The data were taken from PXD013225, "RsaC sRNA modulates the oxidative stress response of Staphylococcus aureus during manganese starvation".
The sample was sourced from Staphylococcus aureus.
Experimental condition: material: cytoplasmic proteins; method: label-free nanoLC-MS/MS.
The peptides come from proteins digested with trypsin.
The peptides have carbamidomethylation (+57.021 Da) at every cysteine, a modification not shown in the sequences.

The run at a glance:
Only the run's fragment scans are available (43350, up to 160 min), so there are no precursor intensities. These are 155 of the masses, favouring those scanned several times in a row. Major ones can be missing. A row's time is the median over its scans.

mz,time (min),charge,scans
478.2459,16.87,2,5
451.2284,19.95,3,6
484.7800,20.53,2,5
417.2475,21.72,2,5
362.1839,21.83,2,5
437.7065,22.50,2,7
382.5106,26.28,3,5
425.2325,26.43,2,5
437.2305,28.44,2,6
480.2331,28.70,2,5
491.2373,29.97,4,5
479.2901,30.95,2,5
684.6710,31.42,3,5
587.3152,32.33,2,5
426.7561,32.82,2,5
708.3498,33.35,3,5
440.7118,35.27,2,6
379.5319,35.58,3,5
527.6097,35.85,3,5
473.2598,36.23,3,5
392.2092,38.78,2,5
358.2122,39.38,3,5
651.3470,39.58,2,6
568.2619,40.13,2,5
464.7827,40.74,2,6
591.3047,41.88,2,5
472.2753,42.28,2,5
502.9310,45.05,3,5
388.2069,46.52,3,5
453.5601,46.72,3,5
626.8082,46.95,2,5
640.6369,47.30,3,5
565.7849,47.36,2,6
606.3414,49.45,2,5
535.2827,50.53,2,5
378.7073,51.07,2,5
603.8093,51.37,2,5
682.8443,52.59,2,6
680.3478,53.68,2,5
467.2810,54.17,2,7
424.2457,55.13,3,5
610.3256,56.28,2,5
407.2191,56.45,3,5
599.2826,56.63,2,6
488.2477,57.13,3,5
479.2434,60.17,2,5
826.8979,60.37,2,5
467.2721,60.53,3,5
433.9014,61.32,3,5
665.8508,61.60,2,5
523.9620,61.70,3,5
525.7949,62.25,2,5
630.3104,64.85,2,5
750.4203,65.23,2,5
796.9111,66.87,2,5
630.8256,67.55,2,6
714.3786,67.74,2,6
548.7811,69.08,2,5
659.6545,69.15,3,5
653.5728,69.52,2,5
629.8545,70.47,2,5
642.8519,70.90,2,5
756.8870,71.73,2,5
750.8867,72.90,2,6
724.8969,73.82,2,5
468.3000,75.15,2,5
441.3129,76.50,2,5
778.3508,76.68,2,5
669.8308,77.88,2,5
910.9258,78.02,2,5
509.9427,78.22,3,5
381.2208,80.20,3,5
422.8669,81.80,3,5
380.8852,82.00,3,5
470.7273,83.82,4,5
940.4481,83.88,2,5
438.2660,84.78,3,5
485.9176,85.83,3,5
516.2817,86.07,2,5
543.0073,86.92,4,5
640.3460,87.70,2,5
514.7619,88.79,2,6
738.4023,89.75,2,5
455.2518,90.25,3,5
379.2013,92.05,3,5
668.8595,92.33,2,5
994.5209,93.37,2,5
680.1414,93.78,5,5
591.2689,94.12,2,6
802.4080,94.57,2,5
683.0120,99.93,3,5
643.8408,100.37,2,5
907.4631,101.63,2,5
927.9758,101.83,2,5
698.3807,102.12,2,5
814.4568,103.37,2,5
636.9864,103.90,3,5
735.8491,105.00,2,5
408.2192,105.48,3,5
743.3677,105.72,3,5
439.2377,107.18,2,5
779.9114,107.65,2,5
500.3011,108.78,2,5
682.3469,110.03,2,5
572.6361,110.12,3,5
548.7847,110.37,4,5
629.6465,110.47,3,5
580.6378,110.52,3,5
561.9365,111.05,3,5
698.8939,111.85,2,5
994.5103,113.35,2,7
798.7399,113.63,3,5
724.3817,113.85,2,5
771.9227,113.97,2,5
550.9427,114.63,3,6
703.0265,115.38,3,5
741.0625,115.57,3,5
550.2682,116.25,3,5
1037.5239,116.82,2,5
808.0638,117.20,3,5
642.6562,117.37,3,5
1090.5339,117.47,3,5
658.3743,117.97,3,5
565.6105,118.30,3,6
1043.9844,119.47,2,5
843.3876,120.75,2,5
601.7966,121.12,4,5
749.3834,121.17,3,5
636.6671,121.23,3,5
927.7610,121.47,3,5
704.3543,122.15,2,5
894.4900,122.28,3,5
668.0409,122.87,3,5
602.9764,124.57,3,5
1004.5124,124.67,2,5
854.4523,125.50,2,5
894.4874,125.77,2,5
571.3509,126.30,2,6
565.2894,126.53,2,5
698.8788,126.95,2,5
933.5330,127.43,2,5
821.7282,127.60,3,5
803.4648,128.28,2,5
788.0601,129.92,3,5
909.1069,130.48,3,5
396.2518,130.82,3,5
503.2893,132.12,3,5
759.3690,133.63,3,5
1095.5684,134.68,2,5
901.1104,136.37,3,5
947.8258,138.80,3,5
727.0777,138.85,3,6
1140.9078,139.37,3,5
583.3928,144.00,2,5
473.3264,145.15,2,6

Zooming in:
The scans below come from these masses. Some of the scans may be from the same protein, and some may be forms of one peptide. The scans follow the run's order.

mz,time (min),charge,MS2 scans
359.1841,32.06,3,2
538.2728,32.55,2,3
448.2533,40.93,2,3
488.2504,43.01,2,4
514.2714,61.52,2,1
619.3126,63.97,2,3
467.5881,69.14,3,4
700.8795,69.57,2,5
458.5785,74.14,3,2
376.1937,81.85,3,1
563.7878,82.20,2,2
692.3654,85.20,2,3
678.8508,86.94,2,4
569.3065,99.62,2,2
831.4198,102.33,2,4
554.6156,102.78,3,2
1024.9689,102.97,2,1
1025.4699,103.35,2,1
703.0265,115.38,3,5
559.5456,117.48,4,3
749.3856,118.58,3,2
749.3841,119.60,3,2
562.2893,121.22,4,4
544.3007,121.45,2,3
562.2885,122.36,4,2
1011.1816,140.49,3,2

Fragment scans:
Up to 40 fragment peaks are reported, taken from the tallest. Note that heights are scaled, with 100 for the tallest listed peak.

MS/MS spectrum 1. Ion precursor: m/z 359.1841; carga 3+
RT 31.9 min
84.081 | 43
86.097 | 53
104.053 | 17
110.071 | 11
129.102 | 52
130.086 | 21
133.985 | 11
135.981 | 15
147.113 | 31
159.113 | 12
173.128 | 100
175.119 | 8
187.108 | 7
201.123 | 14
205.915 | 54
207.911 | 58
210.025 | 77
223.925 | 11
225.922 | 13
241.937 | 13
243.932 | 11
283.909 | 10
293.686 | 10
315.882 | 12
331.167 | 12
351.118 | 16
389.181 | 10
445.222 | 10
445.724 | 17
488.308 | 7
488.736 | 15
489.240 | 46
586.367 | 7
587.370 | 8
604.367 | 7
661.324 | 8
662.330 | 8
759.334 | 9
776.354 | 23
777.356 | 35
Best candidate: VSIDDRNEK (very high, 99%)
From: Threonine--tRNA ligase (thrS, P67584)
Peak annotations: 84.081 -> immonium K-NH3 | 86.097 -> immonium L/I | 129.102 -> y1-H2O | 130.086 -> y1-NH3 | 147.113 -> y1 | 159.113 -> a2 | 187.108 -> b2 | 331.167 -> y5²⁺ | 445.222 -> y7²⁺ | 488.736 -> y8²⁺ | 661.324 -> y5 | 759.334 -> y6-NH3 | 776.354 -> y6

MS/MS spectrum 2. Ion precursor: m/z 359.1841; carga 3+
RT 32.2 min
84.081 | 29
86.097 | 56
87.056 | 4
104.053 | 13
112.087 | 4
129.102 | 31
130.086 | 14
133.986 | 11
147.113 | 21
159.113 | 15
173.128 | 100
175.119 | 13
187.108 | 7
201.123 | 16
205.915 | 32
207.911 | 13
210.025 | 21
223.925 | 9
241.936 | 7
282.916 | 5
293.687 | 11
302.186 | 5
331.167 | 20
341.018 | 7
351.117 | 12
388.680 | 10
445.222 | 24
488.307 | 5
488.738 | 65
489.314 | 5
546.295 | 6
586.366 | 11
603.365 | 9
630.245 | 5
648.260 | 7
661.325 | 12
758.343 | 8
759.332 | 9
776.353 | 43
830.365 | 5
Same precursor as scan 1 and at about the same time. Shared peaks include that scan's b2, y1, y5, y5²⁺, y6, y7²⁺ and y8²⁺.
Best candidate: VSIDDRNEK (very high, 99%)
From: Threonine--tRNA ligase (thrS, P67584)
Peak annotations: 84.081 -> immonium K-NH3 | 86.097 -> immonium L/I | 87.056 -> immonium N | 112.087 -> immonium R-NH3 | 129.102 -> y1-H2O | 130.086 -> y1-NH3 | 147.113 -> y1 | 159.113 -> a2 | 173.128 -> int SI-CO | 187.108 -> b2 | 201.123 -> int SI | 331.167 -> y5²⁺ | 388.680 -> y6²⁺ | 445.222 -> y7²⁺ | 488.738 -> y8²⁺ | 546.295 -> y4 | 661.325 -> y5 | 758.343 -> y6-H2O | 759.332 -> y6-NH3 | 776.353 -> y6

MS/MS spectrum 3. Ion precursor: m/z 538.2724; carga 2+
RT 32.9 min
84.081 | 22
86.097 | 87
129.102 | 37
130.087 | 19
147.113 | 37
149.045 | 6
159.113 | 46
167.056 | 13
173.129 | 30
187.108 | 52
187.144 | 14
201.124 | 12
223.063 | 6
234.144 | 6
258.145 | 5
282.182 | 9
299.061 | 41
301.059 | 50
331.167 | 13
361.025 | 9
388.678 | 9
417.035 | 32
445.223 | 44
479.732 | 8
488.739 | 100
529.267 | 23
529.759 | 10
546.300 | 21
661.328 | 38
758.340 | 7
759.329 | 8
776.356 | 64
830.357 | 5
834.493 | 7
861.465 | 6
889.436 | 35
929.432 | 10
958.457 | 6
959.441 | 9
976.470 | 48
The same neutral mass as scan 1, in a different charge state. Shared peaks include scan 1's b2, y1, y5, y5²⁺, y6, y7²⁺ and y8²⁺.
Best candidate: VSIDDRNEK (very high, 99%)
From: Threonine--tRNA ligase (thrS, P67584)
Peak annotations: 84.081 -> immonium K-NH3 | 86.097 -> immonium L/I | 129.102 -> y1-H2O | 130.087 -> y1-NH3 | 147.113 -> y1 | 159.113 -> a2 | 173.129 -> int SI-CO | 187.108 -> b2 | 201.124 -> int SI | 258.145 -> y2-H2O | 282.182 -> b3-H2O | 331.167 -> y5²⁺ | 388.678 -> y6²⁺ | 445.223 -> y7²⁺ | 479.732 -> y8-H2O²⁺ | 488.739 -> y8²⁺ | 529.267 -> p-H2O²⁺ | 529.759 -> p-NH3²⁺ | 546.300 -> y4 | 661.328 -> y5 | 758.340 -> y6-H2O | 759.329 -> y6-NH3 | 776.356 -> y6 | 889.436 -> y7 | 929.432 -> b8 | 958.457 -> y8-H2O | 959.441 -> y8-NH3 | 976.470 -> y8

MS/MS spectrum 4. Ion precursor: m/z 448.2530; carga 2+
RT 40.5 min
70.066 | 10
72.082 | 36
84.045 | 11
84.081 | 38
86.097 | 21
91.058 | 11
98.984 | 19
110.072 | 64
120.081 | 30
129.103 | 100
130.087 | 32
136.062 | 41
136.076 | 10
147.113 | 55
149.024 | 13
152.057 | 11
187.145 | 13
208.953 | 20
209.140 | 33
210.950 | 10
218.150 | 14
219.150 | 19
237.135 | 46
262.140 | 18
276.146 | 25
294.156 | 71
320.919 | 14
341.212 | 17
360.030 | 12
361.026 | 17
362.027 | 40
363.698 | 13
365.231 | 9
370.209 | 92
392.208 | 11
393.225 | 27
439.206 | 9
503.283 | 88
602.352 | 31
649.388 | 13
Best candidate: GVHVPSTAK (very high, 99%)
From: Threonine--tRNA ligase (thrS, P67584)
Peak annotations: 70.066 -> immonium P | 72.082 -> immonium V | 84.081 -> immonium K-NH3 | 110.072 -> immonium H | 129.103 -> a2 | 130.087 -> y1-NH3 | 147.113 -> y1 | 209.140 -> int VH-CO | 218.150 -> y2 | 237.135 -> int VH | 276.146 -> b3-H2O | 294.156 -> b3 | 365.231 -> a4 | 370.209 -> y7²⁺ | 393.225 -> b4 | 503.283 -> y5 | 602.352 -> y6

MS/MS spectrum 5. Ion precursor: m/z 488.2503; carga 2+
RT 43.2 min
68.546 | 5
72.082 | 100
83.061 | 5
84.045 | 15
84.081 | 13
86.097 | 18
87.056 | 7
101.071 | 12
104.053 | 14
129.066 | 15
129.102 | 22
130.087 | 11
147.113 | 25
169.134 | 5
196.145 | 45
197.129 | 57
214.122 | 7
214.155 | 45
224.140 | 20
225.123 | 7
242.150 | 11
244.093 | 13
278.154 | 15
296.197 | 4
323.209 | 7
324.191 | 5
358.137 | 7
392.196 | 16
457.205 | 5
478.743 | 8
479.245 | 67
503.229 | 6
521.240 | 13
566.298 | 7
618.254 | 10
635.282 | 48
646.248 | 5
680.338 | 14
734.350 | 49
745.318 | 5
Best candidate: QIVNENMK (very high, 99%)
From: Threonine--tRNA ligase (thrS, P67584)
Peak annotations: 72.082 -> immonium V | 84.045 -> immonium E-H2O | 84.081 -> immonium K-NH3 | 86.097 -> immonium L/I | 87.056 -> immonium N | 101.071 -> a1 | 104.053 -> immonium M | 129.102 -> y1-H2O | 130.087 -> y1-NH3 | 147.113 -> y1 | 214.155 -> a2 | 224.140 -> b2-H2O | 225.123 -> b2-NH3 | 242.150 -> b2 | 244.093 -> int NE | 278.154 -> y2 | 323.209 -> b3-H2O | 324.191 -> b3-NH3 | 358.137 -> int NEN | 392.196 -> y3 | 457.205 -> int VNEN | 479.245 -> p-H2O²⁺ | 503.229 -> y4-H2O | 521.240 -> y4 | 566.298 -> b5-H2O | 618.254 -> y5-NH3 | 635.282 -> y5 | 680.338 -> b6-H2O | 734.350 -> y6

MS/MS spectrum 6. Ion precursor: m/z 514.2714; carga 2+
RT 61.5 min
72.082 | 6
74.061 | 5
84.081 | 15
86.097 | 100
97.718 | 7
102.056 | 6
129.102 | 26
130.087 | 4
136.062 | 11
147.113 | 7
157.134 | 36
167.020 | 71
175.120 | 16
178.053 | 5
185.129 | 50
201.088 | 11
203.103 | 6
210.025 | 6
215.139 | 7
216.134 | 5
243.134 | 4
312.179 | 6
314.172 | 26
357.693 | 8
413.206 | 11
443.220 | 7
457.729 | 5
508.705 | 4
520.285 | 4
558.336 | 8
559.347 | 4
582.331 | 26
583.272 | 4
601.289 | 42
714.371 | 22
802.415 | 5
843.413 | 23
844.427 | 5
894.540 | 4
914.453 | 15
Best candidate: IAELGTMHR (very high, 99%)
From: Threonine--tRNA ligase (thrS, P67584)
Peak annotations: 74.061 -> immonium T | 86.097 -> immonium L/I | 102.056 -> immonium E | 157.134 -> a2 | 175.120 -> y1 | 185.129 -> b2 | 201.088 -> int AE | 215.139 -> int EL-CO | 243.134 -> int EL | 312.179 -> y2 | 314.172 -> b3 | 357.693 -> y6²⁺ | 413.206 -> y7-H2O²⁺ | 443.220 -> y3 | 457.729 -> y8²⁺ | 601.289 -> y5 | 714.371 -> y6 | 843.413 -> y7 | 914.453 -> y8

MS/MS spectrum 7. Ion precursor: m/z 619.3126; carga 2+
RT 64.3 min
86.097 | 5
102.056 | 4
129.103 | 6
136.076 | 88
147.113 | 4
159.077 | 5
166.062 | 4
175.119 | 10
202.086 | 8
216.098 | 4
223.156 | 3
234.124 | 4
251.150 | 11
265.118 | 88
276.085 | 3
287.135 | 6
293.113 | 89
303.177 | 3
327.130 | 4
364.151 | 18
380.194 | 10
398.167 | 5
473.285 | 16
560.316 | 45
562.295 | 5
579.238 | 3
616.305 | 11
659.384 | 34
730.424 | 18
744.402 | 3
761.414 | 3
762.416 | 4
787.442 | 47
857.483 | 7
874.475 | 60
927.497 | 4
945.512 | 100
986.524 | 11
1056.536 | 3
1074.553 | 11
Best candidate: YEASGAVSGLQR (very high, 99%)
From: Threonine--tRNA ligase (thrS, P67584)
Peak annotations: 86.097 -> immonium L/I | 102.056 -> immonium E | 136.076 -> immonium Y | 159.077 -> int AS | 175.119 -> y1 | 216.098 -> int ASG | 265.118 -> a2 | 287.135 -> int ASGA | 293.113 -> b2 | 303.177 -> y2 | 364.151 -> b3 | 473.285 -> y4 | 560.316 -> y5 | 579.238 -> b6 | 659.384 -> y6 | 730.424 -> y7 | 787.442 -> y8 | 874.475 -> y9 | 927.497 -> y10-H2O | 945.512 -> y10 | 1056.536 -> y11-H2O | 1074.553 -> y11

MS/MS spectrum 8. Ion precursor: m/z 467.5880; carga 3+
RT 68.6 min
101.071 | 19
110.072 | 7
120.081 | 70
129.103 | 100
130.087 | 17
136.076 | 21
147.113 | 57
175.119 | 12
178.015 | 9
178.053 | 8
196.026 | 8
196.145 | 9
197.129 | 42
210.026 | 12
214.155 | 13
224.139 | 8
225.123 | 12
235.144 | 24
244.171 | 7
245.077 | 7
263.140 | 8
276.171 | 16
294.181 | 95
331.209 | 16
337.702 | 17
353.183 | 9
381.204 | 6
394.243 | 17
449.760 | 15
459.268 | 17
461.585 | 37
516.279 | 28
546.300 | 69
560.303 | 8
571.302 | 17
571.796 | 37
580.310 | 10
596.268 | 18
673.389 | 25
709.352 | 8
Best candidate: QLQDELKSQGVR (very high, 99%)
From: Threonine--tRNA ligase (thrS, P67584)
Peak annotations: 101.071 -> a1 | 175.119 -> y1 | 214.155 -> a2 | 224.139 -> b2-H2O | 225.123 -> b2-NH3 | 245.077 -> int DE | 331.209 -> y3 | 337.702 -> y6²⁺ | 353.183 -> b3-NH3 | 394.243 -> y7²⁺ | 449.760 -> y8-H2O²⁺ | 459.268 -> y4 | 461.585 -> p-H2O³⁺ | 516.279 -> y9²⁺ | 546.300 -> y5 | 571.302 -> y10-H2O²⁺ | 571.796 -> y10-NH3²⁺ | 580.310 -> y10²⁺ | 596.268 -> b5-H2O | 709.352 -> b6-H2O

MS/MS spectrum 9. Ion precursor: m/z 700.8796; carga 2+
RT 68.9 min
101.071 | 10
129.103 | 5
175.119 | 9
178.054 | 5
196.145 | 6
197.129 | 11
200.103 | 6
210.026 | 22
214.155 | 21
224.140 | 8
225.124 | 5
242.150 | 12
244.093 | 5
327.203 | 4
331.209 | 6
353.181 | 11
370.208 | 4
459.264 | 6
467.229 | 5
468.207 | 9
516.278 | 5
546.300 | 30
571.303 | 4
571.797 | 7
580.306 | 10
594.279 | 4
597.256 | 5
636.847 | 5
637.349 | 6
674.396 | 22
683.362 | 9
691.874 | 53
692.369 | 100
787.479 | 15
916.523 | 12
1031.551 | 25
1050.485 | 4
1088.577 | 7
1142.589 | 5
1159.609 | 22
Same neutral mass as scan 8, at another charge and at about the same time. Recurring here: scan 8's y1, y3, y4, y5, y9²⁺ and y10²⁺.
Best candidate: QLQDELKSQGVR (very high, 99%)
From: Threonine--tRNA ligase (thrS, P67584)
Peak annotations: 101.071 -> a1 | 175.119 -> y1 | 214.155 -> a2 | 224.140 -> b2-H2O | 225.124 -> b2-NH3 | 242.150 -> b2 | 244.093 -> int QD | 331.209 -> y3 | 353.181 -> b3-NH3 | 370.208 -> b3 | 459.264 -> y4 | 467.229 -> b4-H2O | 468.207 -> b4-NH3 | 516.278 -> y9²⁺ | 546.300 -> y5 | 571.303 -> y10-H2O²⁺ | 571.797 -> y10-NH3²⁺ | 580.306 -> y10²⁺ | 597.256 -> b5-NH3 | 636.847 -> y11²⁺ | 637.349 -> y11²⁺+i | 674.396 -> y6 | 691.874 -> p-H2O²⁺ | 692.369 -> p-NH3²⁺ | 787.479 -> y7 | 916.523 -> y8 | 1031.551 -> y9 | 1142.589 -> y10-NH3 | 1159.609 -> y10

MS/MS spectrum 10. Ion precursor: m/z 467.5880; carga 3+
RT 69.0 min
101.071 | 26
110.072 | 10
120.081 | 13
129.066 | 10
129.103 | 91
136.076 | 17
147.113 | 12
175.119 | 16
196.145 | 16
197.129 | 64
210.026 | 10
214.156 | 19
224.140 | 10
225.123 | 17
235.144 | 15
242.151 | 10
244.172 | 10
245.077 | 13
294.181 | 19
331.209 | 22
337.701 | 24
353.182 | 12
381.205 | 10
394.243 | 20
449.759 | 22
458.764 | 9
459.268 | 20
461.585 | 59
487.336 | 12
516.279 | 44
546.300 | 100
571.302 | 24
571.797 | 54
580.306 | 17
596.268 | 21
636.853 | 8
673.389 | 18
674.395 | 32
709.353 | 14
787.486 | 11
The same precursor as scan 8 and at about the same time. Recurring here: that scan's y1, y3, y4, y5, y6²⁺, y7²⁺, y9²⁺ and y10²⁺.
Best candidate: QLQDELKSQGVR (very high, 99%)
From: Threonine--tRNA ligase (thrS, P67584)
Peak annotations: 101.071 -> a1 | 175.119 -> y1 | 214.156 -> a2 | 224.140 -> b2-H2O | 225.123 -> b2-NH3 | 242.151 -> b2 | 245.077 -> int DE | 331.209 -> y3 | 337.701 -> y6²⁺ | 353.182 -> b3-NH3 | 394.243 -> y7²⁺ | 449.759 -> y8-H2O²⁺ | 458.764 -> y8²⁺ | 459.268 -> y4 | 461.585 -> p-H2O³⁺ | 516.279 -> y9²⁺ | 546.300 -> y5 | 571.302 -> y10-H2O²⁺ | 571.797 -> y10-NH3²⁺ | 580.306 -> y10²⁺ | 596.268 -> b5-H2O | 636.853 -> y11²⁺ | 674.395 -> y6 | 709.353 -> b6-H2O | 787.486 -> y7

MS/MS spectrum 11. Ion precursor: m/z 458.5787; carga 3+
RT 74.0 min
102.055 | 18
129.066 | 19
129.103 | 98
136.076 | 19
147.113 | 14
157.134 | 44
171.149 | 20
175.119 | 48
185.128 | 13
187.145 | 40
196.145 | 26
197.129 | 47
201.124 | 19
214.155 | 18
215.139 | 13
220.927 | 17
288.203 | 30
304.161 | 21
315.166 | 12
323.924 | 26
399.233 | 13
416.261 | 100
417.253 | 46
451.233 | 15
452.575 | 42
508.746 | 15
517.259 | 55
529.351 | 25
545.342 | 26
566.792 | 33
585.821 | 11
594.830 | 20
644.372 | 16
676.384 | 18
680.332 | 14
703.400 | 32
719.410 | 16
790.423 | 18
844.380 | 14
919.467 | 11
Against scan 5, this peptide measures about 398.23 Da heavier. Moved by the same mass: scan 5's y1 to 545.342 (y4 here), y2 to 676.384 (y5 here), y3 to 790.423 (y6 here), y4 to 919.467 (y7 here).
Best candidate: QIVNENMKIER (very high, 99%)
From: Threonine--tRNA ligase (thrS, P67584)
Peak annotations: 102.055 -> immonium E | 175.119 -> y1 | 214.155 -> a2 | 304.161 -> y2 | 399.233 -> y3-H2O | 451.233 -> y7-H2O²⁺ | 452.575 -> p-H2O³⁺ | 508.746 -> y8-NH3²⁺ | 517.259 -> y8²⁺ | 545.342 -> y4 | 566.792 -> y9²⁺ | 676.384 -> y5 | 680.332 -> b6-H2O | 790.423 -> y6 | 919.467 -> y7

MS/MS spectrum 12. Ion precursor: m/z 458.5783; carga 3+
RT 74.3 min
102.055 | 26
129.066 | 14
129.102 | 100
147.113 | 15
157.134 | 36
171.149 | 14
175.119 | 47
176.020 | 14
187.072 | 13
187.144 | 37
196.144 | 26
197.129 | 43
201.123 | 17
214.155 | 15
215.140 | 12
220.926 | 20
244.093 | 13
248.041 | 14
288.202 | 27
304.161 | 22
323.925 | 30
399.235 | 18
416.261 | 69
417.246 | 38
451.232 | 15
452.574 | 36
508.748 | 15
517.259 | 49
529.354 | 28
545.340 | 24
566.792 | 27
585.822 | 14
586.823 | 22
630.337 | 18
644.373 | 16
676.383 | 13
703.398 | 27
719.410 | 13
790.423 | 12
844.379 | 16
Same precursor as scan 11 and at about the same time. Shared peaks include that scan's y1, y2, y4, y5, y6, y8²⁺ and y9²⁺.
Best candidate: QIVNENMKIER (very high, 99%)
From: Threonine--tRNA ligase (thrS, P67584)
Peak annotations: 102.055 -> immonium E | 175.119 -> y1 | 214.155 -> a2 | 304.161 -> y2 | 399.235 -> y3-H2O | 417.246 -> y3 | 451.232 -> y7-H2O²⁺ | 452.574 -> p-H2O³⁺ | 508.748 -> y8-NH3²⁺ | 517.259 -> y8²⁺ | 545.340 -> y4 | 566.792 -> y9²⁺ | 676.383 -> y5 | 790.423 -> y6

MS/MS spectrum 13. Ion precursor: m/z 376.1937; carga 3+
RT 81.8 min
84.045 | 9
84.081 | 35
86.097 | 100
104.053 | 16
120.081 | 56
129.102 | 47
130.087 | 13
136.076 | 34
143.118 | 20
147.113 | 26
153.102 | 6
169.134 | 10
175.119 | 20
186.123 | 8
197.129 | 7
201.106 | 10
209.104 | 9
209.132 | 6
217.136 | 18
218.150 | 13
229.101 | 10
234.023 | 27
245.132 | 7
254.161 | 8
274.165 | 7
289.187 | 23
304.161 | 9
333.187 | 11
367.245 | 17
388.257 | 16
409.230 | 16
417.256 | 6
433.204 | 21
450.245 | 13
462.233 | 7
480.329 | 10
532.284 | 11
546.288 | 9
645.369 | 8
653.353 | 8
Best candidate: AHLQMLEER (very high, 99%)
From: Threonine--tRNA ligase (thrS, P67584)
Peak annotations: 84.045 -> immonium E-H2O | 86.097 -> immonium L/I | 104.053 -> immonium M | 175.119 -> y1 | 209.104 -> b2 | 304.161 -> y2 | 433.204 -> y3 | 450.245 -> b4 | 546.288 -> y4
Probably co-isolated: RPIILDNKR/3 at m/z 375.57, with 254.161 -> b2 | 367.245 -> b3 | 417.256 -> y3 | 480.329 -> b4 | 532.284 -> y4 | 645.369 -> y5

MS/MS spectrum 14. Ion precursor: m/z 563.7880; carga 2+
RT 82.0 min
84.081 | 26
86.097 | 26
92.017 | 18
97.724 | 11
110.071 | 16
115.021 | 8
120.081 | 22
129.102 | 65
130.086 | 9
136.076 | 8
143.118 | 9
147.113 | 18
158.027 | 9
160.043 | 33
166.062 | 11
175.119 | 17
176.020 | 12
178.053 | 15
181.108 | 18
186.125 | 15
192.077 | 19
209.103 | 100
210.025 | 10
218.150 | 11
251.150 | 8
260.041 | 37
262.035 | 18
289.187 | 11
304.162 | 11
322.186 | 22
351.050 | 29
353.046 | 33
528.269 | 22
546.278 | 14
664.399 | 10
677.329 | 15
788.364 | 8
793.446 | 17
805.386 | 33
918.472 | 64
Same neutral mass as scan 13, at another charge and at about the same time. Recurring here: scan 13's b2, y1 and y2.
Best candidate: AHLQMLEER (very high, 99%)
From: Threonine--tRNA ligase (thrS, P67584)
Peak annotations: 86.097 -> immonium L/I | 110.071 -> immonium H | 175.119 -> y1 | 181.108 -> a2 | 209.103 -> b2 | 251.150 -> int HL | 304.162 -> y2 | 322.186 -> b3 | 528.269 -> y8²⁺ | 677.329 -> y5 | 788.364 -> y6-NH3 | 805.386 -> y6 | 918.472 -> y7

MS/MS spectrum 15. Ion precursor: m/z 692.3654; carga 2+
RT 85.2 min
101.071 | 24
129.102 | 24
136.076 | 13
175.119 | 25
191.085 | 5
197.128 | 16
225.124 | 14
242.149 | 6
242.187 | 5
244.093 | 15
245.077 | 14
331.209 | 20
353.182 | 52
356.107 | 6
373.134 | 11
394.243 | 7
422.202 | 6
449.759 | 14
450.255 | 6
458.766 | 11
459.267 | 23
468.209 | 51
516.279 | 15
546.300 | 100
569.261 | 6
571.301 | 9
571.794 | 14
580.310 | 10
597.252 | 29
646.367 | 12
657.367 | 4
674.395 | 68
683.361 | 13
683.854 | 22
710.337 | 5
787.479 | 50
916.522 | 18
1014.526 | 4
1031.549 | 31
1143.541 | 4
Against scan 8, this peptide measures about 17.03 Da lighter. The peaks in common include scan 8's y1, y3, y4, y5, y7²⁺, y9²⁺ and y10²⁺.
Best candidate: (-17.03)-QLQDELKSQGVR (very high, 99%)
From: Threonine--tRNA ligase (thrS, P67584)
Peak annotations: 101.071 -> immonium Q | 175.119 -> y1 | 197.128 -> a2 | 225.124 -> b2 | 242.149 -> int LQ | 242.187 -> int LK | 244.093 -> int QD | 245.077 -> int DE | 331.209 -> y3 | 353.182 -> b3 | 373.134 -> int QDE | 394.243 -> y7²⁺ | 449.759 -> y8-H2O²⁺ | 450.255 -> y8-NH3²⁺ | 458.766 -> y8²⁺ | 459.267 -> y4 | 468.209 -> b4 | 516.279 -> y9²⁺ | 546.300 -> y5 | 569.261 -> a5 | 571.301 -> y10-H2O²⁺ | 571.794 -> y10-NH3²⁺ | 580.310 -> y10²⁺ | 597.252 -> b5 | 657.367 -> y6-NH3 | 674.395 -> y6 | 683.361 -> p-H2O²⁺ | 683.854 -> p-NH3²⁺ | 710.337 -> b6 | 787.479 -> y7 | 916.522 -> y8 | 1014.526 -> y9-NH3 | 1031.549 -> y9

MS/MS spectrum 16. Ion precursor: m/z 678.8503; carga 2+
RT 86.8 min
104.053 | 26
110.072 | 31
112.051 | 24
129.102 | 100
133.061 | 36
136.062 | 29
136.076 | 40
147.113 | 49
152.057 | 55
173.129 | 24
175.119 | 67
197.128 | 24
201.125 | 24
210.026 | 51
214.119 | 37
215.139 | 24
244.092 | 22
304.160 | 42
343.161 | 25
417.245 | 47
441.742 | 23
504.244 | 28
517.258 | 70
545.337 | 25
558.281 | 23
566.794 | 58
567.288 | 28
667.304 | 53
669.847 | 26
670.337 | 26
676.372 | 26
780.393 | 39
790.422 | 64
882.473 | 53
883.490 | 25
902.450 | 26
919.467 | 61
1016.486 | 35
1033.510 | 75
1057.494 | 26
Compared with scan 12, this peptide measures about 17.03 Da lighter. Shared peaks include scan 12's y1, y2, y3, y4, y5, y6, y8²⁺ and y9²⁺.
Best candidate: (-17.03)-QIVNENMKIER (very high, 99%)
From: Threonine--tRNA ligase (thrS, P67584)
Peak annotations: 104.053 -> immonium M | 175.119 -> y1 | 197.128 -> a2 | 214.119 -> int VN | 244.092 -> int NE | 304.160 -> y2 | 343.161 -> int VNE | 417.245 -> y3 | 517.258 -> y8²⁺ | 545.337 -> y4 | 558.281 -> y9-NH3²⁺ | 566.794 -> y9²⁺ | 669.847 -> p-H2O²⁺ | 670.337 -> p-NH3²⁺ | 676.372 -> y5 | 790.422 -> y6 | 902.450 -> y7-NH3 | 919.467 -> y7 | 1016.486 -> y8-NH3 | 1033.510 -> y8

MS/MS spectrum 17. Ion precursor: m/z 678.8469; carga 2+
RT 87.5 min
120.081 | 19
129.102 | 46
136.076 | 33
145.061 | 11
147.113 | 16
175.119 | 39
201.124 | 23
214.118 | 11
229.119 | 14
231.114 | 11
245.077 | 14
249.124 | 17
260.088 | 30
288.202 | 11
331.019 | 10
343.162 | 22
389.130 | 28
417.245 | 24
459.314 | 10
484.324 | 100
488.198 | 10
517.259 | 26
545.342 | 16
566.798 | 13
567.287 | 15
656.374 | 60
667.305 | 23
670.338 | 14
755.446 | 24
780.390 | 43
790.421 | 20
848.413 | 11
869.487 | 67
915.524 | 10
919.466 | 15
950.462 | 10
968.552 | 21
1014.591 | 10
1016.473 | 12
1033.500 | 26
Same precursor as scan 16. The peaks in common include that scan's y1, y3, y4, y6, y7, y8, y8²⁺ and y9²⁺.
Best candidate: (-17.03)-QIVNENMKIER (high, 90%)
From: Threonine--tRNA ligase (thrS, P67584)
Peak annotations: 175.119 -> y1 | 343.162 -> int VNE | 417.245 -> y3 | 517.259 -> y8²⁺ | 545.342 -> y4 | 566.798 -> y9²⁺ | 670.338 -> p-NH3²⁺ | 790.421 -> y6 | 919.466 -> y7 | 1016.473 -> y8-NH3 | 1033.500 -> y8

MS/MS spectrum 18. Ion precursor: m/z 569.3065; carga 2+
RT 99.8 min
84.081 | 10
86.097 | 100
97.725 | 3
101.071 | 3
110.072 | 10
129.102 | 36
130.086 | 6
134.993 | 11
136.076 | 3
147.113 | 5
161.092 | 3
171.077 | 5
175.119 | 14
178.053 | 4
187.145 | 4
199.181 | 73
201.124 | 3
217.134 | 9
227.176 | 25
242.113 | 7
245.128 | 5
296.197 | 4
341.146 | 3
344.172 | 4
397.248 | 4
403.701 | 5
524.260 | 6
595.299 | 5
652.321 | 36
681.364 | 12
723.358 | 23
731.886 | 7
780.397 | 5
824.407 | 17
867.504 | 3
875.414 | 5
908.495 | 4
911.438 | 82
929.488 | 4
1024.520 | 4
Best candidate: LLSTAGAYWR (very high, 99%)
From: Threonine--tRNA ligase (thrS, P67584)
Peak annotations: 86.097 -> immonium L/I | 136.076 -> immonium Y | 175.119 -> y1 | 199.181 -> a2 | 201.124 -> int LS | 227.176 -> b2 | 296.197 -> b3-H2O | 344.172 -> y2-NH3 | 397.248 -> b4-H2O | 403.701 -> y7-H2O²⁺ | 524.260 -> y3 | 595.299 -> y4 | 652.321 -> y5 | 723.358 -> y6 | 824.407 -> y7 | 911.438 -> y8 | 1024.520 -> y9

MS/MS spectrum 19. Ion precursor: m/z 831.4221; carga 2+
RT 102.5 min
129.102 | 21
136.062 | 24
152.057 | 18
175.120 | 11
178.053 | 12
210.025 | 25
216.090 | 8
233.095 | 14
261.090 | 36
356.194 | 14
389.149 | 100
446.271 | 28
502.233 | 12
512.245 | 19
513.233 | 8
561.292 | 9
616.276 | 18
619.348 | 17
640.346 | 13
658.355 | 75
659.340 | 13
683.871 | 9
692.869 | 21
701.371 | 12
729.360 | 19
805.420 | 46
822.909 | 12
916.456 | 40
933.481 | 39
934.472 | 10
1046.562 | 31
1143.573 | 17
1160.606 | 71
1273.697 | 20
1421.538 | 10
Best candidate: MEQINIQFPDGNKK (very high, 99%)
From: Threonine--tRNA ligase (thrS, P67584)
Peak annotations: 129.102 -> y1-H2O | 233.095 -> a2 | 261.090 -> b2 | 356.194 -> int QIN | 389.149 -> b3 | 446.271 -> y4 | 502.233 -> b4 | 512.245 -> int PDGNK | 616.276 -> b5 | 640.346 -> y6-H2O | 658.355 -> y6 | 692.869 -> y12-NH3²⁺ | 701.371 -> y12²⁺ | 729.360 -> b6 | 805.420 -> y7 | 822.909 -> p-NH3²⁺ | 916.456 -> y8-NH3 | 933.481 -> y8 | 1046.562 -> y9 | 1143.573 -> y10-NH3 | 1160.606 -> y10 | 1273.697 -> y11

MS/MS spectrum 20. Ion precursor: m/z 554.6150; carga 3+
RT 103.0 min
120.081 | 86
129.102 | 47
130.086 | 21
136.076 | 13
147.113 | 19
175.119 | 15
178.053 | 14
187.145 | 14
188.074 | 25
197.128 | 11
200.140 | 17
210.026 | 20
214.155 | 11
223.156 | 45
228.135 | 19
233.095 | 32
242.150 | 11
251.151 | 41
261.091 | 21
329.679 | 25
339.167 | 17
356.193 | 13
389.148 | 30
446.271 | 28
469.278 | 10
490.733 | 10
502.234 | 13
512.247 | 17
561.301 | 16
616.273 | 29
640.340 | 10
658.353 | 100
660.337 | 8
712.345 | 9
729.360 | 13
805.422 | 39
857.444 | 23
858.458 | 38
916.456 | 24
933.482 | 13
The same neutral mass as scan 19, in a different charge state and at about the same time. Shared peaks include scan 19's b3, b4, b5, b6, y4, y6, y7 and y8.
Best candidate: MEQINIQFPDGNKK (very high, 99%)
From: Threonine--tRNA ligase (thrS, P67584)
Peak annotations: 120.081 -> immonium F | 129.102 -> y1-H2O | 130.086 -> y1-NH3 | 147.113 -> y1 | 200.140 -> int IN-CO | 214.155 -> int QI-CO | 228.135 -> int IN | 233.095 -> a2 | 242.150 -> int QI | 261.091 -> b2 | 329.679 -> y6²⁺ | 356.193 -> int QIN | 389.148 -> b3 | 446.271 -> y4 | 469.278 -> int QINI | 502.234 -> b4 | 512.247 -> int PDGNK | 561.301 -> y5 | 616.273 -> b5 | 640.340 -> y6-H2O | 658.353 -> y6 | 729.360 -> b6 | 805.422 -> y7 | 916.456 -> y8-NH3 | 933.482 -> y8

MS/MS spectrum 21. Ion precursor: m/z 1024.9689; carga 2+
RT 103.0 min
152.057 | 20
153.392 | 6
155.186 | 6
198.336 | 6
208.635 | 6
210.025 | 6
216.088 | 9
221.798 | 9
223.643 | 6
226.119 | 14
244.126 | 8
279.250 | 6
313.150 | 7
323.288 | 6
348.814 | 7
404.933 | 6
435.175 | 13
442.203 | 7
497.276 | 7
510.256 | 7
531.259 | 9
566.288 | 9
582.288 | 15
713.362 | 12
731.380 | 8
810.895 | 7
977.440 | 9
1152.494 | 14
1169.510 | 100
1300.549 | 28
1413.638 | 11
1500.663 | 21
Best candidate: ATAASFSLMPSSNSDGNYTK (high, 90%)
From: HlyD family efflux transporter periplasmic adaptor subunit (ACR79_08095, A0A0D3QA12)
Peak annotations: 226.119 -> b3-H2O | 244.126 -> b3 | 531.259 -> b6-H2O | 582.288 -> y5 | 731.380 -> b8-H2O | 1169.510 -> y11 | 1300.549 -> y12 | 1413.638 -> y13 | 1500.663 -> y14

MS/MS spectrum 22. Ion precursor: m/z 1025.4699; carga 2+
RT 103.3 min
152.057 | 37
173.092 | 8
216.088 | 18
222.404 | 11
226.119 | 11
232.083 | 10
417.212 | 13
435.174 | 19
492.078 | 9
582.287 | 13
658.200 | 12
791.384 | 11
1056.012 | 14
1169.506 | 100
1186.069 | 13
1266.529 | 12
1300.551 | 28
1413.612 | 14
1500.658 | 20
Best candidate: ATAASFSLMPSSNSDGNYTK via the M+1 peak (high, 90%)
From: HlyD family efflux transporter periplasmic adaptor subunit (ACR79_08095, A0A0D3QA12)
Peak annotations: 173.092 -> b2 | 226.119 -> b3-H2O | 582.287 -> y5 | 1169.506 -> y11 | 1300.551 -> y12 | 1500.658 -> y14

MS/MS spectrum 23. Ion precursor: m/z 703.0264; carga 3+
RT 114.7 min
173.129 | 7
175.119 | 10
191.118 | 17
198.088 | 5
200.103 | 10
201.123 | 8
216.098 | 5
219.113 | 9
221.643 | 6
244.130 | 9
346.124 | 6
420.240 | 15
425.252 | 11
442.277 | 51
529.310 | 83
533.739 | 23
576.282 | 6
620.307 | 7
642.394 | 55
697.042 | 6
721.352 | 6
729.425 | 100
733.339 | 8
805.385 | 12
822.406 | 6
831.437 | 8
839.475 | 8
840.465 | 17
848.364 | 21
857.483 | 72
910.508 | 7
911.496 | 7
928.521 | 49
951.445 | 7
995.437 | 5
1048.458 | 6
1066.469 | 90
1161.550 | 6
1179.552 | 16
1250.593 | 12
Best candidate: AFDKGTTTEDIAQSISPGLR (very high, 99%)
From: Threonine--tRNA ligase (thrS, P67584)
Peak annotations: 173.129 -> int SI-CO | 175.119 -> y1 | 191.118 -> a2 | 198.088 -> int QS-H2O | 200.103 -> int AQ | 201.123 -> int SI | 216.098 -> int QS | 219.113 -> b2 | 221.643 -> y4²⁺ | 244.130 -> int DK | 346.124 -> int TED | 420.240 -> y8-H2O²⁺ | 425.252 -> y4-NH3 | 442.277 -> y4 | 529.310 -> y5 | 533.739 -> b10²⁺ | 620.307 -> b6 | 642.394 -> y6 | 721.352 -> b7 | 729.425 -> y7 | 733.339 -> b14²⁺ | 822.406 -> b8 | 839.475 -> y8-H2O | 840.465 -> y8-NH3 | 857.483 -> y8 | 910.508 -> y9-H2O | 911.496 -> y9-NH3 | 928.521 -> y9 | 951.445 -> b9 | 1048.458 -> b10-H2O | 1066.469 -> b10 | 1161.550 -> b11-H2O | 1179.552 -> b11 | 1250.593 -> b12

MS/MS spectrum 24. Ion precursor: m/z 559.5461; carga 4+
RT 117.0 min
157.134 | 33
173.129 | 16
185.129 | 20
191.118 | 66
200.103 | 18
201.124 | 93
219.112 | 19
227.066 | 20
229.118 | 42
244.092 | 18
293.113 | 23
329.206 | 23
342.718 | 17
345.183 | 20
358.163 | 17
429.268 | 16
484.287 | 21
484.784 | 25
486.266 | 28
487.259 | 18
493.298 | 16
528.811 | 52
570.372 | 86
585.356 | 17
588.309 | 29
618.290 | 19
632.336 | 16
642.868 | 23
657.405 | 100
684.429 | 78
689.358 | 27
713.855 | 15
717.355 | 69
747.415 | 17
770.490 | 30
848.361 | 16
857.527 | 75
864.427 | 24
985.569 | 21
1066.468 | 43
Against scan 23, the neutral mass is about 128.10 Da heavier. Shared peaks include scan 23's b2 and b10. Shifted by that mass: scan 23's y4 to 570.372 (y5 here), y5 to 657.405 (y6 here), y6 to 770.490 (y7 here), y7 to 857.527 (y8 here), y8 to 985.569 (y9 here).
Best candidate: AFDKGTTTEDIAQSISPGLRK (high, 90%)
From: Threonine--tRNA ligase (thrS, P67584)
Peak annotations: 157.134 -> int IA-CO | 173.129 -> int SI-CO | 185.129 -> int IA | 191.118 -> a2 | 200.103 -> int AQ | 201.124 -> int SI | 219.112 -> b2 | 229.118 -> int DI | 329.206 -> y6²⁺ | 358.163 -> int EDI | 429.268 -> y8²⁺ | 484.287 -> y9-H2O²⁺ | 484.784 -> y9-NH3²⁺ | 493.298 -> y9²⁺ | 528.811 -> y10²⁺ | 570.372 -> y5 | 585.356 -> y11²⁺ | 642.868 -> y12²⁺ | 657.405 -> y6 | 770.490 -> y7 | 857.527 -> y8 | 985.569 -> y9 | 1066.468 -> b10

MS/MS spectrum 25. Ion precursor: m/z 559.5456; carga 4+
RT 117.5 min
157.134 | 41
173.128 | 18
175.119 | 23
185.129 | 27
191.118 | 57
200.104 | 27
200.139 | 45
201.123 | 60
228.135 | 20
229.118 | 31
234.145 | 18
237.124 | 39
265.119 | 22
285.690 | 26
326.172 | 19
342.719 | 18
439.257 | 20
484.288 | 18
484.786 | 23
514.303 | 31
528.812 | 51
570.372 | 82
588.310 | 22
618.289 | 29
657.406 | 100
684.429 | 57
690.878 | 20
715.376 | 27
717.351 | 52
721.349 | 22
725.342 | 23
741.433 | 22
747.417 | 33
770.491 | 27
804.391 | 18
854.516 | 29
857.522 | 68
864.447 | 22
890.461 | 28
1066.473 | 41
Same precursor as scan 24 and at about the same time. Shared peaks include scan 24's b10, y5, y6, y7, y8 and y10²⁺.
Best candidate: AFDKGTTTEDIAQSISPGLRK (high, 90%)
From: Threonine--tRNA ligase (thrS, P67584)
Peak annotations: 157.134 -> int IA-CO | 173.128 -> int SI-CO | 185.129 -> int IA | 191.118 -> a2 | 200.104 -> int AQ | 200.139 -> y3-NH3²⁺ | 201.123 -> int SI | 229.118 -> int DI | 285.690 -> y5²⁺ | 484.288 -> y9-H2O²⁺ | 484.786 -> y9-NH3²⁺ | 528.812 -> y10²⁺ | 570.372 -> y5 | 657.406 -> y6 | 721.349 -> b7 | 770.491 -> y7 | 804.391 -> b8-H2O | 857.522 -> y8 | 1066.473 -> b10

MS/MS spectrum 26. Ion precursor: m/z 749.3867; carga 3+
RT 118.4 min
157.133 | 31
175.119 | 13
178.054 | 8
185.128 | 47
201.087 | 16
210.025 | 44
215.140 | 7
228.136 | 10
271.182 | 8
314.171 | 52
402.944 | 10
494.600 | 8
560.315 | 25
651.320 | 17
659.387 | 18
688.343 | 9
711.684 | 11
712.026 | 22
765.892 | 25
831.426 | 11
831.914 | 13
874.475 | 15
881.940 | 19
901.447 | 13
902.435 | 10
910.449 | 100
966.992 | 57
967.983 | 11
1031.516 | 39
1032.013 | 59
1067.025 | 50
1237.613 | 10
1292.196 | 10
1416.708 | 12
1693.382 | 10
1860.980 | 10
Compared with scan 7, this peptide measures about 1008.53 Da heavier. Recurring here: scan 7's y1, y5, y6 and y9.
Best candidate: IAELGTMHRYEASGAVSGLQR (very high, 99%)
From: Threonine--tRNA ligase (thrS, P67584)
Peak annotations: 157.133 -> a2 | 175.119 -> y1 | 185.128 -> b2 | 201.087 -> int AE | 228.136 -> int GAV | 314.171 -> b3 | 560.315 -> y5 | 651.320 -> b11²⁺ | 659.387 -> y6 | 711.684 -> y20³⁺ | 765.892 -> y14²⁺ | 874.475 -> y9 | 881.940 -> y16²⁺ | 901.447 -> y17-H2O²⁺ | 910.449 -> y17²⁺ | 966.992 -> y18²⁺ | 1031.516 -> y19²⁺ | 1032.013 -> y19²⁺+i | 1067.025 -> y20²⁺ | 1237.613 -> y12

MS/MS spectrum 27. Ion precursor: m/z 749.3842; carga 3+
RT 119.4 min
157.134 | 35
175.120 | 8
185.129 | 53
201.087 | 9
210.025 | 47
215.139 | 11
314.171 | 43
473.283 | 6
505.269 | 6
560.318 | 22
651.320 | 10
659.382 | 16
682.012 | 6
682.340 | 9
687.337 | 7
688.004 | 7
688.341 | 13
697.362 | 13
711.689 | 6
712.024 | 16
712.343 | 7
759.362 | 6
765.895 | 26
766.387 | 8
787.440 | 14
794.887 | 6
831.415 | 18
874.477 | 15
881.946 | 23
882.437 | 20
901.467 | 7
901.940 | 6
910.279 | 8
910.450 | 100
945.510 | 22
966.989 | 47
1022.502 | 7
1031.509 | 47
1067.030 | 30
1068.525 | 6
The same precursor as scan 26. Recurring here: that scan's y9, y14²⁺, y16²⁺, y17²⁺, y18²⁺, y19²⁺, y20²⁺ and y20³⁺.
Best candidate: IAELGTMHRYEASGAVSGLQR (very high, 99%)
From: Threonine--tRNA ligase (thrS, P67584)
Peak annotations: 157.134 -> a2 | 175.120 -> y1 | 185.129 -> b2 | 201.087 -> int AE | 314.171 -> b3 | 473.283 -> y4 | 505.269 -> b9²⁺ | 560.318 -> y5 | 651.320 -> b11²⁺ | 659.382 -> y6 | 697.362 -> y13²⁺ | 711.689 -> y20³⁺ | 712.024 -> y20³⁺+i | 765.895 -> y14²⁺ | 787.440 -> y8 | 831.415 -> y15²⁺ | 874.477 -> y9 | 881.946 -> y16²⁺ | 901.940 -> y17-NH3²⁺ | 910.450 -> y17²⁺ | 945.510 -> y10 | 966.989 -> y18²⁺ | 1022.502 -> y19-H2O²⁺ | 1031.509 -> y19²⁺ | 1067.030 -> y20²⁺

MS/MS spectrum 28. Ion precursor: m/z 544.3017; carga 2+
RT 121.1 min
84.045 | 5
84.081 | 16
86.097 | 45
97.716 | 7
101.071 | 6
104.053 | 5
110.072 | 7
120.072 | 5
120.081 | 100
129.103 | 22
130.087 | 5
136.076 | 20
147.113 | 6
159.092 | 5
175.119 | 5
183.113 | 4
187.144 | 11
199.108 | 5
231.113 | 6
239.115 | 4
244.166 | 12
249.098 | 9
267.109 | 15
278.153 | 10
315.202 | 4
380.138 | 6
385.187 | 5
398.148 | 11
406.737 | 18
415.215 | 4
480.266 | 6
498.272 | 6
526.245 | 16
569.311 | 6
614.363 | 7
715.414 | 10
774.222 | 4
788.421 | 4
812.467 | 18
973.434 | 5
Best candidate: GAFPTWLAPK (very high, 99%)
From: Threonine--tRNA ligase (thrS, P67584)
Peak annotations: 84.081 -> immonium K-NH3 | 86.097 -> immonium L/I | 101.071 -> a2 | 120.081 -> immonium F | 129.103 -> y1-H2O | 130.087 -> y1-NH3 | 147.113 -> y1 | 159.092 -> immonium W | 199.108 -> int PT | 244.166 -> y2 | 315.202 -> y3 | 385.187 -> int PTW | 406.737 -> y7²⁺ | 480.266 -> y8²⁺ | 498.272 -> int PTWL | 569.311 -> int PTWLA | 614.363 -> y5 | 715.414 -> y6 | 812.467 -> y7

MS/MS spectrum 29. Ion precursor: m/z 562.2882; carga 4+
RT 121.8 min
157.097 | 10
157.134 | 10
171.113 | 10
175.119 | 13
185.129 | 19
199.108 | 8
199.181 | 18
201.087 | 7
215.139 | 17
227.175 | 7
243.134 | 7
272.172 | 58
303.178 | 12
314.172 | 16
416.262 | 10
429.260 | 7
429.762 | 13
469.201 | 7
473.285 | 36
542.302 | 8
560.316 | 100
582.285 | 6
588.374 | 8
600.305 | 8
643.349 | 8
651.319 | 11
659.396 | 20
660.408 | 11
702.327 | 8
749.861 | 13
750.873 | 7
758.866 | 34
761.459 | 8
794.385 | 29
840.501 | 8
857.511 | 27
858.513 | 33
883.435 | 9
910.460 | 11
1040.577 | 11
Same neutral mass as scan 27, at another charge, but 2 min later. The peaks in common include that scan's b2, b3, b11²⁺, y1, y4 and y5.
Best candidate: IAELGTMHRYEASGAVSGLQR (very high, 99%)
From: Threonine--tRNA ligase (thrS, P67584)
Peak annotations: 157.134 -> a2 | 171.113 -> int LG | 175.119 -> y1 | 185.129 -> b2 | 201.087 -> int AE | 215.139 -> int EL-CO | 243.134 -> int EL | 303.178 -> y2 | 314.172 -> b3 | 416.262 -> y3 | 473.285 -> y4 | 542.302 -> y5-H2O | 560.316 -> y5 | 651.319 -> b11²⁺ | 749.861 -> b14-H2O²⁺ | 758.866 -> b14²⁺ | 794.385 -> b15²⁺

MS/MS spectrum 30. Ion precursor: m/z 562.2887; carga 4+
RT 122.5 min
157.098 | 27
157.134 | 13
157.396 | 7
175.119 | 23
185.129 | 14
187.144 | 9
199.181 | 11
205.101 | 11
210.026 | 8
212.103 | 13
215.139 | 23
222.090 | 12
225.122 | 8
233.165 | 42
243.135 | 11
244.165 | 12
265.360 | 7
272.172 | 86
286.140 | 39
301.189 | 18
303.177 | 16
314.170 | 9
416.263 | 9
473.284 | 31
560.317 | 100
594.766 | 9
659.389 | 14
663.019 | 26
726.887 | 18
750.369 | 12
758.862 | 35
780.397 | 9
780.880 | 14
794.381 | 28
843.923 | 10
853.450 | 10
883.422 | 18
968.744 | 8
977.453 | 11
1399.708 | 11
The same precursor as scan 29. Shared peaks include scan 29's b3, b14²⁺, b15²⁺, y1, y2, y3, y4 and y5.
Best candidate: IAELGTMHRYEASGAVSGLQR (high, 90%)
From: Threonine--tRNA ligase (thrS, P67584)
Peak annotations: 157.134 -> a2 | 175.119 -> y1 | 185.129 -> b2 | 303.177 -> y2 | 314.170 -> b3 | 416.263 -> y3 | 473.284 -> y4 | 560.317 -> y5 | 659.389 -> y6 | 758.862 -> b14²⁺ | 794.381 -> b15²⁺ | 843.923 -> b16²⁺

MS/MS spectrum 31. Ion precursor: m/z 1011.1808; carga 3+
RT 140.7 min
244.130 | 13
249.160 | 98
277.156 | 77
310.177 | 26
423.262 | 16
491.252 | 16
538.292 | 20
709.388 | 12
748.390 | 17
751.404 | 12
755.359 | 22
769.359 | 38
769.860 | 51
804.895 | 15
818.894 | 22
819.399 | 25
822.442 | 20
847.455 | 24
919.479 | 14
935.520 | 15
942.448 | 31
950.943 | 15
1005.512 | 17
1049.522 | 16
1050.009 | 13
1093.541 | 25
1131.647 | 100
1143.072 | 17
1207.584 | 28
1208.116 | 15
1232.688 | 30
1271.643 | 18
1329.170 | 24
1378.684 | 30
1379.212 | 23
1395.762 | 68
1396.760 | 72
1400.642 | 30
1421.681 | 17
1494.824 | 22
Best candidate: YIVDKEVSMGYDHVYTPVLANVDLYK (very high, 99%)
From: Threonine--tRNA ligase (thrS, P67584)
Peak annotations: 244.130 -> int DK | 249.160 -> a2 | 277.156 -> b2 | 310.177 -> y2 | 423.262 -> y3 | 491.252 -> b4 | 538.292 -> y4 | 748.390 -> b6 | 751.404 -> y6 | 769.359 -> b13²⁺ | 769.860 -> b13²⁺+i | 818.894 -> b14²⁺ | 819.399 -> b14²⁺+i | 822.442 -> y7 | 847.455 -> b7 | 935.520 -> y8 | 942.448 -> b16-NH3²⁺ | 950.943 -> b16²⁺ | 1005.512 -> p-NH3³⁺ | 1049.522 -> y18²⁺ | 1131.647 -> y10 | 1232.688 -> y11 | 1395.762 -> y12 | 1396.760 -> y12+i | 1400.642 -> b12 | 1494.824 -> y13

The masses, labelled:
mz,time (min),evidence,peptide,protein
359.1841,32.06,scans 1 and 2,VSIDDRNEK,thrS
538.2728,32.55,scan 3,VSIDDRNEK,thrS
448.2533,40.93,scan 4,GVHVPSTAK,thrS
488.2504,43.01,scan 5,QIVNENMK,thrS
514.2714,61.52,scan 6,IAELGTMHR,thrS
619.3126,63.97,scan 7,YEASGAVSGLQR,thrS
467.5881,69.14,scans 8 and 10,QLQDELKSQGVR,thrS
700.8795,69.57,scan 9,QLQDELKSQGVR,thrS
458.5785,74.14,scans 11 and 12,QIVNENMKIER,thrS
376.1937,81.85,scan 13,AHLQMLEER,thrS
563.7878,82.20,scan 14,AHLQMLEER,thrS
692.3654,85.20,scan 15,(-17.03)-QLQDELKSQGVR,thrS
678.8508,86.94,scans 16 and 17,(-17.03)-QIVNENMKIER,thrS
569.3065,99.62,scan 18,LLSTAGAYWR,thrS
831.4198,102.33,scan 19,MEQINIQFPDGNKK,thrS
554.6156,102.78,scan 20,MEQINIQFPDGNKK,thrS
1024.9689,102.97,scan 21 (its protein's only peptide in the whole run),ATAASFSLMPSSNSDGNYTK,HlyD family efflux transporter periplasmic adaptor subunit (A0A0D3QA12) (rests on one peptide)
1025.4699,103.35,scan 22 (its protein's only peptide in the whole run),ATAASFSLMPSSNSDGNYTK via the M+1 peak,HlyD family efflux transporter periplasmic adaptor subunit (A0A0D3QA12) (rests on one peptide)
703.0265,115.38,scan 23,AFDKGTTTEDIAQSISPGLR,thrS
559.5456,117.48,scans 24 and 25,AFDKGTTTEDIAQSISPGLRK,thrS
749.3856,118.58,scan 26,IAELGTMHRYEASGAVSGLQR,thrS
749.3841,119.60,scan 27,IAELGTMHRYEASGAVSGLQR,thrS
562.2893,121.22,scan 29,IAELGTMHRYEASGAVSGLQR,thrS
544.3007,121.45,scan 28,GAFPTWLAPK,thrS
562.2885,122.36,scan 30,IAELGTMHRYEASGAVSGLQR,thrS
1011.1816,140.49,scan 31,YIVDKEVSMGYDHVYTPVLANVDLYK,thrS

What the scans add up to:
- Scans 1, 2, 3, 4, 5, 6, 7, 8, 9, 10, 11, 12, 13, 14, 15, 16, 17, 18, 19, 20, 23, 24, 25, 26, 27, 28, 29, 30 and 31: 15 peptides of Threonine--tRNA ligase (thrS, P67584). These scans cover residues 1-35, 128-138, 183-191, 197-206, 230-238, 280-305, 357-377, 537-546 and 564-584 of its 645 residues.